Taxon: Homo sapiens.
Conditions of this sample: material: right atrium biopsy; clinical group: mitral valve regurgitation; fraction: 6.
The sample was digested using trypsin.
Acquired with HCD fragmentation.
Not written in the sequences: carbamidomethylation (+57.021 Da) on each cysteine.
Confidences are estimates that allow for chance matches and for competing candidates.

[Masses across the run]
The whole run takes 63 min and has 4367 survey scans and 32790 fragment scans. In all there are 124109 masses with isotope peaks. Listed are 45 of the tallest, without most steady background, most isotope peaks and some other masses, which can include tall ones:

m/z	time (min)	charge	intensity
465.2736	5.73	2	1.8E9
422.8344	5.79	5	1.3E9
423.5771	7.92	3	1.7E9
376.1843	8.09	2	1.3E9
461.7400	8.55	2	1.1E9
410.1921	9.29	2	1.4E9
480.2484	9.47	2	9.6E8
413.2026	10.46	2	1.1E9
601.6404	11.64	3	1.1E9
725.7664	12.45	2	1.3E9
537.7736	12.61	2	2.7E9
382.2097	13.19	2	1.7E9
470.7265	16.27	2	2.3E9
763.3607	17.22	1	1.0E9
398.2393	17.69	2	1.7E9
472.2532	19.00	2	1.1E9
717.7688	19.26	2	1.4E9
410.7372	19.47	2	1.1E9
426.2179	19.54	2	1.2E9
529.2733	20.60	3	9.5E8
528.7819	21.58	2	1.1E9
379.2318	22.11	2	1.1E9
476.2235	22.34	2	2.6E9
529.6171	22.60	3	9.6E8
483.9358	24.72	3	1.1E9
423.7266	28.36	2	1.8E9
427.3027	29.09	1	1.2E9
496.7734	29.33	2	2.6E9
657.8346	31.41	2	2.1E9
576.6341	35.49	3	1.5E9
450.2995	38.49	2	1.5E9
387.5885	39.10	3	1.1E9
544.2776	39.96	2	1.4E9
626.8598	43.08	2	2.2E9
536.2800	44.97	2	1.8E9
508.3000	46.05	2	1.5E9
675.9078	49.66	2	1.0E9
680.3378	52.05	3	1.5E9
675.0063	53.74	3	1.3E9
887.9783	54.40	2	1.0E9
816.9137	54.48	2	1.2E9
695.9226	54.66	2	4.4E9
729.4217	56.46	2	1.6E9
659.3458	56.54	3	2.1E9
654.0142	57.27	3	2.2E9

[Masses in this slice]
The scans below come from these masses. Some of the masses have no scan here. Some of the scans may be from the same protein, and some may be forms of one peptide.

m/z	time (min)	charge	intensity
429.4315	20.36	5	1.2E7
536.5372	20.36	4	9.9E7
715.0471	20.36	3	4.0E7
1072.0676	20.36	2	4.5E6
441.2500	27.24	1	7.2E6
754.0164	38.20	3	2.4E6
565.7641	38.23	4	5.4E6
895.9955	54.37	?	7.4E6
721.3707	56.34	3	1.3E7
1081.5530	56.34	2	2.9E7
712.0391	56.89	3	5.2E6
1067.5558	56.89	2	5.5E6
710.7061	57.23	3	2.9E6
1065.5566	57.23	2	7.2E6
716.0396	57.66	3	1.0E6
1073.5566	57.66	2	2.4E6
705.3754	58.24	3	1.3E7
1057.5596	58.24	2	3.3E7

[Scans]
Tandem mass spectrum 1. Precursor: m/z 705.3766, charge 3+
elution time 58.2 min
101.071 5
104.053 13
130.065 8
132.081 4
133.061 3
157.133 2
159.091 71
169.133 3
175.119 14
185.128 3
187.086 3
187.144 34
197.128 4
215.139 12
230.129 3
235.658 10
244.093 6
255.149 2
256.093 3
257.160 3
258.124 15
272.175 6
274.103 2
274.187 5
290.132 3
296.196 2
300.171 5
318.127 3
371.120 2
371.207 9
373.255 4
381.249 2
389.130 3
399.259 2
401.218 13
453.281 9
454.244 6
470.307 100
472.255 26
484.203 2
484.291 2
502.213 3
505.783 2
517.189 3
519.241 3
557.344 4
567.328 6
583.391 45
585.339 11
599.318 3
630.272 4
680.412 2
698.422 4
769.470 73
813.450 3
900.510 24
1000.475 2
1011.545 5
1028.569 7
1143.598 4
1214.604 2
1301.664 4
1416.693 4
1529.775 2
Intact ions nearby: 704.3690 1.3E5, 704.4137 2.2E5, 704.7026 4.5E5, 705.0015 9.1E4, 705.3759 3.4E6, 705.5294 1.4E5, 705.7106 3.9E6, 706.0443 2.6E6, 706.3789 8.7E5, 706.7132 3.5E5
Candidate peptides:
#1 TLWAILDGTDQMWLPVVR (confidence 0.99)
From: Phosphoglycerate mutase 2 (PGAM2, P15259)
Peak labels: 470.307 y4, 769.470 y6, 159.091 immonium W, 583.391 y5, 187.144 a2, 472.255 b4, 900.510 y7, 258.124 int. WA, 175.119 y1, 401.218 b3, 104.053 immonium M, 215.139 b2, 585.339 b5, 235.658 y4²⁺, 453.281 y4-NH3, 371.207 int. LWA, 1028.569 y8, 454.244 b4-H2O, 244.093 int. DQ, 272.175 int. LW-CO, 567.328 b5-H2O, 101.071 immonium Q, 274.187 y2, 1011.545 y8-NH3, 300.171 int. LW, 698.422 b6, 197.128 b2-H2O, 1416.693 y12, 373.255 y3, 1143.598 y9, 1301.664 y11, 557.344 a5, 230.129 int. WA-CO, 257.160 y2-NH3, 389.130 int. DGTD, 256.093 int. DGT-H2O, 318.127 int. MW, 185.128 int. AI, 290.132 int. MW-CO, 813.450 b7, 680.412 b6-H2O, 274.103 int. DGT, 484.291 int. LWAI, 296.196 int. PVV, 157.133 int. AI-CO, 1529.775 y13, 1214.604 b11

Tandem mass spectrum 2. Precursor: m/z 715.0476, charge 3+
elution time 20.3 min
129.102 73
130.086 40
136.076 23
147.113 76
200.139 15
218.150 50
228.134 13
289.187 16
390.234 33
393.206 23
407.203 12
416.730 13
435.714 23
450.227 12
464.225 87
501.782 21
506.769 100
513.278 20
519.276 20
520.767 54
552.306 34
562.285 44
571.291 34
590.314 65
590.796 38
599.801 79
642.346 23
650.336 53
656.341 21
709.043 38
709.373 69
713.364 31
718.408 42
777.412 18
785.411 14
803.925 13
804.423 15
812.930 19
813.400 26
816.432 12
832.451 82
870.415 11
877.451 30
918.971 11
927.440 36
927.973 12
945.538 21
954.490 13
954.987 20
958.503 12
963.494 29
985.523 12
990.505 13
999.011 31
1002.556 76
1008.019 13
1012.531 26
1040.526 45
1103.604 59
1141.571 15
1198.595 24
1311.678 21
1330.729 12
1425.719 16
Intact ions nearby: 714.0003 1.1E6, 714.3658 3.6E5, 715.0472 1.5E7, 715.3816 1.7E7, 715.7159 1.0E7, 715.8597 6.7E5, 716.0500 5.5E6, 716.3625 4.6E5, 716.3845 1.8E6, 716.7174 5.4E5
Candidate peptides:
#1 LNERHYGGLTGLNKAETAAK (confidence 0.99)
From: Phosphoglycerate mutase 2 (PGAM2, P15259) (or a close relative)
Peak labels: 464.225 b8²⁺, 832.451 y8, 599.801 b11²⁺, 1002.556 y10, 147.113 y1, 129.102 y1-H2O, 709.373 prec-NH3³⁺, 590.314 y6, 1103.604 y11, 520.767 b9²⁺, 650.336 b5, 218.150 y2, 1040.526 b9, 562.285 b10-H2O²⁺, 718.408 y7, 130.086 y1-NH3, 590.796 b11-H2O²⁺, 709.043 prec-H2O³⁺, 927.440 b8, 552.306 y11²⁺, 571.291 b10²⁺, 390.234 y4, 713.364 b13²⁺, 999.011 b19²⁺, 877.451 b16²⁺, 963.494 b18²⁺, 1012.531 a9, 813.400 b6, 1198.595 b11, 136.076 immonium Y, 435.714 b7²⁺, 501.782 y10²⁺, 1311.678 b12, 945.538 y9, 656.341 b12²⁺, 519.276 y5, 513.278 b4, 954.987 b18-NH3²⁺, 812.930 b15²⁺, 777.412 b14²⁺, 289.187 y3, 1425.719 b13, 804.423 b15-NH3²⁺, 1141.571 b10, 200.139 a2, 990.505 b19-NH3²⁺, 954.490 b18-H2O²⁺, 228.134 b2, 803.925 b15-H2O²⁺, 416.730 y8²⁺, 1330.729 y14, 985.523 y10-NH3, 958.503 y18²⁺, 927.973 b17²⁺, 407.203 b6²⁺, 918.971 b17-H2O²⁺, 870.415 b7

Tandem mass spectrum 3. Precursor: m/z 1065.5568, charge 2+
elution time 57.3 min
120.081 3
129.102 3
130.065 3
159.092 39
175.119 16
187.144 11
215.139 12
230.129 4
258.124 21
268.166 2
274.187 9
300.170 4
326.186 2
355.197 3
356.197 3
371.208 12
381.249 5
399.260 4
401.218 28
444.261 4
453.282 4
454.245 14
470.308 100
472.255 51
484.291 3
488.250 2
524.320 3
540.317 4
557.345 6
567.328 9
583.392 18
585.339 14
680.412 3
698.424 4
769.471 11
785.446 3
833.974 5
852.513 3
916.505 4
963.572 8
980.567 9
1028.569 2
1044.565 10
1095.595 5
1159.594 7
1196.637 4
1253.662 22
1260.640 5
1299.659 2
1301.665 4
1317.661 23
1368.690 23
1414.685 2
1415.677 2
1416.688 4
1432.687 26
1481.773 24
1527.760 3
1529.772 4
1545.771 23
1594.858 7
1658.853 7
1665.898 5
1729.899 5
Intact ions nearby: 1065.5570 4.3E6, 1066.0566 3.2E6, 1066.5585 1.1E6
Relative to scan 1, the neutral mass is about 15.99 Da heavier. Shared peaks include scan 1's b4, b5, b6, y1, y2, y4, y5 and y6. Moved by the same mass: that scan's y7 to 916.505, y8 to 1044.565, y9 to 1159.594, y11 to 1317.661, y12 to 1432.687.
Candidate peptides:
#1 TLWAILDGTDQM(ox)WLPVVR (confidence 0.99)
From: Phosphoglycerate mutase 2 (PGAM2, P15259)
Peak labels: 470.308 y4, 472.255 b4, 159.092 immonium W, 401.218 b3, 1432.687 y12, 1481.773 y13-CH4SO, 1545.771 y13, 1368.690 y12-CH4SO, 1317.661 y11, 1253.662 y11-CH4SO, 258.124 int. WA, 583.392 y5, 175.119 y1, 585.339 b5, 454.245 b4-H2O, 215.139 b2, 371.208 int. LWA, 187.144 a2, 769.471 y6, 1044.565 y8, 980.567 y8-CH4SO, 567.328 b5-H2O, 274.187 y2, 1658.853 y14, 1159.594 y9, 1594.858 y14-CH4SO, 557.345 a5, 1095.595 y9-CH4SO, 1665.898 y15-CH4SO, 1260.640 y10, 1729.899 y15, 916.505 y7, 453.282 y4-NH3, 1196.637 y10-CH4SO, 698.424 b6, 444.261 a4, 1416.688 y12-H2O iso2, 230.129 int. WA-CO, 300.170 int. LW, 852.513 y7-CH4SO, 484.291 int. LWAI, 1527.760 y13-H2O, 680.412 b6-H2O, 1415.677 y12-H2O iso1, 1299.659 y11-H2O, 1414.685 y12-H2O

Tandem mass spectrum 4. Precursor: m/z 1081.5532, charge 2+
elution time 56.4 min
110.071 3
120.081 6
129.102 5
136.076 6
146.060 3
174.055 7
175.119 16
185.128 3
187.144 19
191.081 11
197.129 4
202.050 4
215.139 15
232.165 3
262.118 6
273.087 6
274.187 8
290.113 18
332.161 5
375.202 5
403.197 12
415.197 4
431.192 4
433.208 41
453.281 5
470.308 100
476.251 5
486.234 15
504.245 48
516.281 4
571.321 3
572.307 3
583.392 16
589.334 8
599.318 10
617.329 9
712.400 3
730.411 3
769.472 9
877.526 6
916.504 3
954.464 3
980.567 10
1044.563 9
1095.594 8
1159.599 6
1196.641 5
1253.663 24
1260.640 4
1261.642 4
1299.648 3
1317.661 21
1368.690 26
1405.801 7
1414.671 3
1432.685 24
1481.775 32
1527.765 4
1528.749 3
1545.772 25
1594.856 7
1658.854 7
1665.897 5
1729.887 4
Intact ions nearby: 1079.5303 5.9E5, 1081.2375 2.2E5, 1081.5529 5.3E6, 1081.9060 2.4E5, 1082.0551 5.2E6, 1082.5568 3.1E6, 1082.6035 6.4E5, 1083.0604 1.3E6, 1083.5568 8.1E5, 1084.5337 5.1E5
Compared with scan 3, this peptide measures about 31.99 Da heavier. Recurring here: that scan's y8, y9, y10, y11, y12, y13, y14 and y15. Moved by the same mass: scan 3's b3 to 433.208, b4 to 504.245, b5 to 617.329, b6 to 730.411.
Candidate peptides:
#1 TLW(diox)AILDGTDQM(ox)WLPVVR (confidence 0.90)
From: Phosphoglycerate mutase 2 (PGAM2, P15259)
Peak labels: 470.308 y4, 504.245 b4, 433.208 b3, 1481.775 y13-CH4SO, 1368.690 y12-CH4SO, 1545.772 y13, 1432.685 y12, 1253.663 y11-CH4SO, 1317.661 y11, 187.144 a2, 290.113 int. W(diox)A, 175.119 y1, 583.392 y5, 486.234 b4-H2O, 215.139 b2, 403.197 int. LW(diox)A, 980.567 y8-CH4SO, 599.318 b5-H2O, 1044.563 y8, 617.329 b5, 769.472 y6, 589.334 a5, 274.187 y2, 1095.594 y9-CH4SO, 1594.856 y14-CH4SO, 1658.854 y14, 1159.599 y9, 262.118 int. W(diox)A-CO, 332.161 int. LW(diox), 476.251 a4, 1665.897 y15-CH4SO, 1196.641 y10-CH4SO, 453.281 y4-NH3, 1261.642 y10 iso1, 197.129 b2-H2O, 1260.640 y10, 516.281 int. LW(diox)AI, 415.197 b3-H2O, 1527.765 y13-H2O, 1729.887 y15, 916.504 y7, 185.128 int. AI, 730.411 b6, 1414.671 y12-H2O, 1299.648 y11-H2O, 1528.749 y13-NH3, 712.400 b6-H2O

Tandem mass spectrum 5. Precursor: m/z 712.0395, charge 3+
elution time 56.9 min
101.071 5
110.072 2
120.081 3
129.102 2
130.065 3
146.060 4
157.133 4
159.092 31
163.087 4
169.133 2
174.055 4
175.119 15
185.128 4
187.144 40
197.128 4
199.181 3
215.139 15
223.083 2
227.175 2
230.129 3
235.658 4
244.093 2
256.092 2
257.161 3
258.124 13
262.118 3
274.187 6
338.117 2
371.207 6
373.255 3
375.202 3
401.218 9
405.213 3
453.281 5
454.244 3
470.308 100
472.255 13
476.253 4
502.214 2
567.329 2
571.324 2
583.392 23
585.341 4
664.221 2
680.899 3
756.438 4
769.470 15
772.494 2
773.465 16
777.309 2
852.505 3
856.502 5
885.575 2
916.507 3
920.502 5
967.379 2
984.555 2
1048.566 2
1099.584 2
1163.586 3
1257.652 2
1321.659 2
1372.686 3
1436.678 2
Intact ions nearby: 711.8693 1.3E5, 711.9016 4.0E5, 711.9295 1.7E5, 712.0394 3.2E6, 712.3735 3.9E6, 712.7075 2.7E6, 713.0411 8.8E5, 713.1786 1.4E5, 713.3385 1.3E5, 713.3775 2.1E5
Compared with scan 3, this peptide measures about 4.00 Da heavier. Recurring here: scan 3's b2, b3, b4, b5, y1, y2, y4 and y5. Shifted by that mass: that scan's y6 to 773.465, y7 to 920.502, y8 to 1048.566, y9 to 1163.586, y11 to 1321.659.
Candidate peptides:
#1 TLWAILDGTDQM(ox)W(kyn)LPVVR (confidence 0.90)
From: Phosphoglycerate mutase 2 (PGAM2, P15259)
Peak labels: 470.308 y4, 187.144 a2, 159.092 immonium W, 583.392 y5, 773.465 y6, 175.119 y1, 215.139 b2, 472.255 b4, 258.124 int. WA, 401.218 b3, 371.207 int. LWA, 274.187 y2, 920.502 y7, 101.071 immonium Q, 856.502 y7-CH4SO, 453.281 y4-NH3, 756.438 y6-NH3, 235.658 y4²⁺, 585.341 b5, 185.128 int. AI, 157.133 int. AI-CO, 197.128 b2-H2O, 373.255 y3, 230.129 int. WA-CO, 199.181 int. IL-CO, 454.244 b4-H2O, 257.161 y2-NH3, 1372.686 y12-CH4SO, 1163.586 y9, 1436.678 y12, 244.093 int. DQ, 1321.659 y11, 1257.652 y11-CH4SO, 567.329 b5-H2O, 1048.566 y8, 1099.584 y9-CH4SO, 338.117 int. M(ox)W(kyn), 227.175 int. IL, 984.555 y8-CH4SO

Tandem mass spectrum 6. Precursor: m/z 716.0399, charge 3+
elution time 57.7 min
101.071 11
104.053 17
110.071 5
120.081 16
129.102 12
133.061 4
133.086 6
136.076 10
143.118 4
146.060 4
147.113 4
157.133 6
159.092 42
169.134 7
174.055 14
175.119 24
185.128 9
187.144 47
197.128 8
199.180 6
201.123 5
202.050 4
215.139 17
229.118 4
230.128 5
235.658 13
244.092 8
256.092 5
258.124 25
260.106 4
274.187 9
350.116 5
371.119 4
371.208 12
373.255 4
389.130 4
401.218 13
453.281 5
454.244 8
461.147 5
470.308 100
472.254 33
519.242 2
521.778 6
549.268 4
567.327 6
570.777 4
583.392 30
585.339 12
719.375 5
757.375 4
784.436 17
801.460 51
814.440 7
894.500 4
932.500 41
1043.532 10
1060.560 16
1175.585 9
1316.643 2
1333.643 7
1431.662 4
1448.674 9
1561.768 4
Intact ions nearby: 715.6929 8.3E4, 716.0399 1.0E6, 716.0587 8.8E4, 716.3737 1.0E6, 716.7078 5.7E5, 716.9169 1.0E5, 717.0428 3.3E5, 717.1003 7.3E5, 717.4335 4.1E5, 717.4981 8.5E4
Relative to scan 4, this peptide measures about 15.99 Da lighter. Recurring here: scan 4's b2, y1, y2, y4 and y5.
Candidate peptides:
#1 TLWAILDGTDQMW(diox)LPVVR (confidence 0.90)
From: Phosphoglycerate mutase 2 (PGAM2, P15259)
Peak labels: 470.308 y4, 801.460 y6, 187.144 a2, 159.092 immonium W, 932.500 y7, 472.254 b4, 583.392 y5, 258.124 int. WA, 175.119 y1, 215.139 b2, 104.053 immonium M, 784.436 y6-NH3, 1060.560 y8, 235.658 y4²⁺, 401.218 b3, 585.339 b5, 371.208 int. LWA, 101.071 immonium Q, 1043.532 y8-NH3, 274.187 y2, 1175.585 y9, 1448.674 y12, 185.128 int. AI, 244.092 int. DQ, 197.128 b2-H2O, 454.244 b4-H2O, 157.133 int. AI-CO, 567.327 b5-H2O, 350.116 int. MW(diox), 453.281 y4-NH3, 230.128 int. WA-CO, 201.123 int. LD-CO, 1561.768 y13, 373.255 y3, 260.106 int. QM, 389.130 int. DGTD, 229.118 int. LD, 1431.662 y12-NH3

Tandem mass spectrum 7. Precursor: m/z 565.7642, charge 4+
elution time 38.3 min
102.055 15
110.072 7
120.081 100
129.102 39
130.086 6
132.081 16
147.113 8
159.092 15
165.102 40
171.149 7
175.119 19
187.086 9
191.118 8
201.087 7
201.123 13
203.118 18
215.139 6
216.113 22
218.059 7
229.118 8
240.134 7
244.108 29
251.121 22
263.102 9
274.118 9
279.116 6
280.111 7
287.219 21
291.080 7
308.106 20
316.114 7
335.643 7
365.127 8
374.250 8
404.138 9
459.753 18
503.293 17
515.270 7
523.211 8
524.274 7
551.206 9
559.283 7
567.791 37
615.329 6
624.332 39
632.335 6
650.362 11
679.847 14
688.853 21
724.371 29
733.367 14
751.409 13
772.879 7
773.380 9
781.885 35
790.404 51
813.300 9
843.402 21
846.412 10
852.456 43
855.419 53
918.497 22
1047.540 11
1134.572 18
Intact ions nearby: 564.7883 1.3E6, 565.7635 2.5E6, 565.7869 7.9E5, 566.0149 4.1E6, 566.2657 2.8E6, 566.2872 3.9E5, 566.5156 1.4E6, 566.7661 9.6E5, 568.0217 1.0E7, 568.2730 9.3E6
Candidate peptides:
#1 FCGWFDAELSEKGTEEAKR (confidence 0.99)
From: Phosphoglycerate mutase 2 (PGAM2, P15259)
Peak labels: 120.081 immonium F, 855.419 y15²⁺, 790.404 y7, 624.332 y11²⁺, 567.791 y10²⁺, 781.885 y14²⁺, 244.108 int. GW, 724.371 y13²⁺, 918.497 y8, 216.113 int. GW-CO, 688.853 y12²⁺, 308.106 b2, 175.119 y1, 459.753 y8²⁺, 1134.572 y10, 503.293 y4, 102.055 immonium E, 159.092 immonium W, 679.847 y12-H2O²⁺, 201.123 int. LS, 1047.540 y9, 846.412 y15-H2O²⁺, 813.300 b6, 551.206 b4, 263.102 int. FD, 404.138 int. CGW, 773.380 y7-NH3, 365.127 b3, 523.211 a4, 374.250 y3, 280.111 a2, 524.274 y9²⁺, 316.114 int. DAE, 515.270 y9-H2O²⁺, 201.087 int. AE, 772.879 y14-H2O²⁺, 218.059 int. CG, 615.329 y11-H2O²⁺, 632.335 y5

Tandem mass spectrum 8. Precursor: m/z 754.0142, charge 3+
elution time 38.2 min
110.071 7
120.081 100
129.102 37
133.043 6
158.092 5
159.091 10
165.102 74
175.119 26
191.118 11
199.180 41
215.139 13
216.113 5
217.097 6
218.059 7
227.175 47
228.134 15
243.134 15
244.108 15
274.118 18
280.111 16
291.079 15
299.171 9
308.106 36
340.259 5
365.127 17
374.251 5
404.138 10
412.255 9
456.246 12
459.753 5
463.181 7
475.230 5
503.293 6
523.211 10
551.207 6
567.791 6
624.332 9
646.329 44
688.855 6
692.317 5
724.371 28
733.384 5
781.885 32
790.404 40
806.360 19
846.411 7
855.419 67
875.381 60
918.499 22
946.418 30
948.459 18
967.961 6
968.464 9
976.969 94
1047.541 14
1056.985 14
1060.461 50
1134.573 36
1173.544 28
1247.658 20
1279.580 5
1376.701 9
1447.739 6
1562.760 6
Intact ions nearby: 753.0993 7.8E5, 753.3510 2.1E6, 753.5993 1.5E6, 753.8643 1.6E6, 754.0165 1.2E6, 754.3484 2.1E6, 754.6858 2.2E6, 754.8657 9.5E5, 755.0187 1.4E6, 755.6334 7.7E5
The same neutral mass as scan 7, at another charge and at about the same time. Shared peaks include scan 7's y9, y10, y10²⁺, y11²⁺, y12²⁺, y13²⁺, y14²⁺ and y15²⁺.
Candidate peptides:
#1 FCGWFDAELSEKGTEEAKR (confidence 0.99)
From: Phosphoglycerate mutase 2 (PGAM2, P15259)
Peak labels: 120.081 immonium F, 976.969 y17²⁺, 855.419 y15²⁺, 790.404 y7, 1134.573 y10, 308.106 b2, 781.885 y14²⁺, 724.371 y13²⁺, 175.119 y1, 918.499 y8, 1247.658 y11, 948.459 y16²⁺, 365.127 b3, 280.111 a2, 244.108 int. GW, 243.134 int. EL, 1056.985 y18²⁺, 1047.541 y9, 215.139 int. EL-CO, 404.138 int. CGW, 159.091 immonium W, 523.211 a4, 1376.701 y12, 624.332 y11²⁺, 968.464 y17-NH3²⁺, 218.059 int. CG, 463.181 int. FDAE, 846.411 y15-H2O²⁺, 567.791 y10²⁺, 1447.739 y13, 967.961 y17-H2O²⁺, 503.293 y4, 688.855 y12²⁺, 551.207 b4, 133.043 immonium C(cam), 1562.760 y14, 216.113 int. GW-CO, 158.092 y1-NH3, 374.251 y3, 459.753 y8²⁺, 733.384 y6

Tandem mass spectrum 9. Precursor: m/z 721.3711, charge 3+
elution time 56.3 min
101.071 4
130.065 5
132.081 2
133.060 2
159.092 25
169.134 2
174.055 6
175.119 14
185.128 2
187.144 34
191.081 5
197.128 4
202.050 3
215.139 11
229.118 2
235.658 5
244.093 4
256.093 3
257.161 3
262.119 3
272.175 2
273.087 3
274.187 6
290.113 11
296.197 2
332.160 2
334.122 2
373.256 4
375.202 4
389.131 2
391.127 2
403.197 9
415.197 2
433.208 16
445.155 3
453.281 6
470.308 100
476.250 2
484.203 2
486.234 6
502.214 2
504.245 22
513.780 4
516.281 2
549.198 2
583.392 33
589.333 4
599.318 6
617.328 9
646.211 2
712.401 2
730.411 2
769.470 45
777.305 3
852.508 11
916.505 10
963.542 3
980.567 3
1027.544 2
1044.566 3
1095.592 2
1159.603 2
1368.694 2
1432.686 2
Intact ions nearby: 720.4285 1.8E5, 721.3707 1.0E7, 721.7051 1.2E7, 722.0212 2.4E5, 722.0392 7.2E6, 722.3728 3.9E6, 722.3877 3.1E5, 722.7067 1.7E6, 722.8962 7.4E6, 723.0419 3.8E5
Same neutral mass as scan 4, at another charge and at about the same time. The peaks in common include that scan's y2, y4, y5, y6, y7, y8, y9 and y12.
Candidate peptides:
#1 TLW(diox)AILDGTDQM(ox)WLPVVR (confidence 0.90)
From: Phosphoglycerate mutase 2 (PGAM2, P15259)
Peak labels: 470.308 y4, 769.470 y6, 187.144 a2, 583.392 y5, 159.092 immonium W, 504.245 b4, 433.208 b3, 175.119 y1, 215.139 b2, 852.508 y7-CH4SO, 290.113 int. W(diox)A, 916.505 y7, 617.328 b5, 403.197 int. LW(diox)A, 599.318 b5-H2O, 453.281 y4-NH3, 486.234 b4-H2O, 274.187 y2, 235.658 y4²⁺, 589.333 a5, 373.256 y3, 101.071 immonium Q, 197.128 b2-H2O, 244.093 int. DQ, 980.567 y8-CH4SO, 257.161 y2-NH3, 262.119 int. W(diox)A-CO, 1044.566 y8, 185.128 int. AI, 1027.544 y8-NH3, 730.411 b6, 1095.592 y9-CH4SO, 1368.694 y12-CH4SO, 389.131 int. DGTD, 516.281 int. LW(diox)AI, 476.250 a4, 1159.603 y9, 296.197 int. PVV, 391.127 int. DQM(ox), 332.160 int. LW(diox), 712.401 b6-H2O, 1432.686 y12, 334.122 int. M(ox)W, 415.197 b3-H2O, 229.118 int. LD

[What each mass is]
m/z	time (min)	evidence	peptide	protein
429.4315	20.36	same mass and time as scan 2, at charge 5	LNERHYGGLTGLNKAETAAK	PGAM2 (or a close relative)
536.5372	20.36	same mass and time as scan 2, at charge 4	LNERHYGGLTGLNKAETAAK	PGAM2 (or a close relative)
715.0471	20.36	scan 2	LNERHYGGLTGLNKAETAAK	PGAM2 (or a close relative)
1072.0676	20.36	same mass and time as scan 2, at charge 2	LNERHYGGLTGLNKAETAAK	PGAM2 (or a close relative)
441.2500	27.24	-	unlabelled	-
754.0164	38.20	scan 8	FCGWFDAELSEKGTEEAKR	PGAM2
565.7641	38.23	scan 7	FCGWFDAELSEKGTEEAKR	PGAM2
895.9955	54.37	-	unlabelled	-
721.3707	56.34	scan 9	TLW(diox)AILDGTDQM(ox)WLPVVR	PGAM2
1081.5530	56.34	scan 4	TLW(diox)AILDGTDQM(ox)WLPVVR	PGAM2
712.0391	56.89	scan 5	TLWAILDGTDQM(ox)W(kyn)LPVVR	PGAM2
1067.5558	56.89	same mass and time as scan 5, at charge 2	TLWAILDGTDQM(ox)W(kyn)LPVVR	PGAM2
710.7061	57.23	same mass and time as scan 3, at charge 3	TLWAILDGTDQM(ox)WLPVVR	PGAM2
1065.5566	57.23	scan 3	TLWAILDGTDQM(ox)WLPVVR	PGAM2
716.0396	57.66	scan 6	TLWAILDGTDQMW(diox)LPVVR	PGAM2
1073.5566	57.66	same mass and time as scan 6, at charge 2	TLWAILDGTDQMW(diox)LPVVR	PGAM2
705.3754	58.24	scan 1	TLWAILDGTDQMWLPVVR	PGAM2
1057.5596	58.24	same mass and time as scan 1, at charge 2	TLWAILDGTDQMWLPVVR	PGAM2

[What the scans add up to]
- Scans 1, 2, 3, 4, 5, 6, 7, 8 and 9: 3 peptides of Phosphoglycerate mutase 2 (PGAM2, P15259). These scans cover residues 22-40, 66-83 and 87-106 of its 253 residues. 1 of the peptides could also come from a close relative.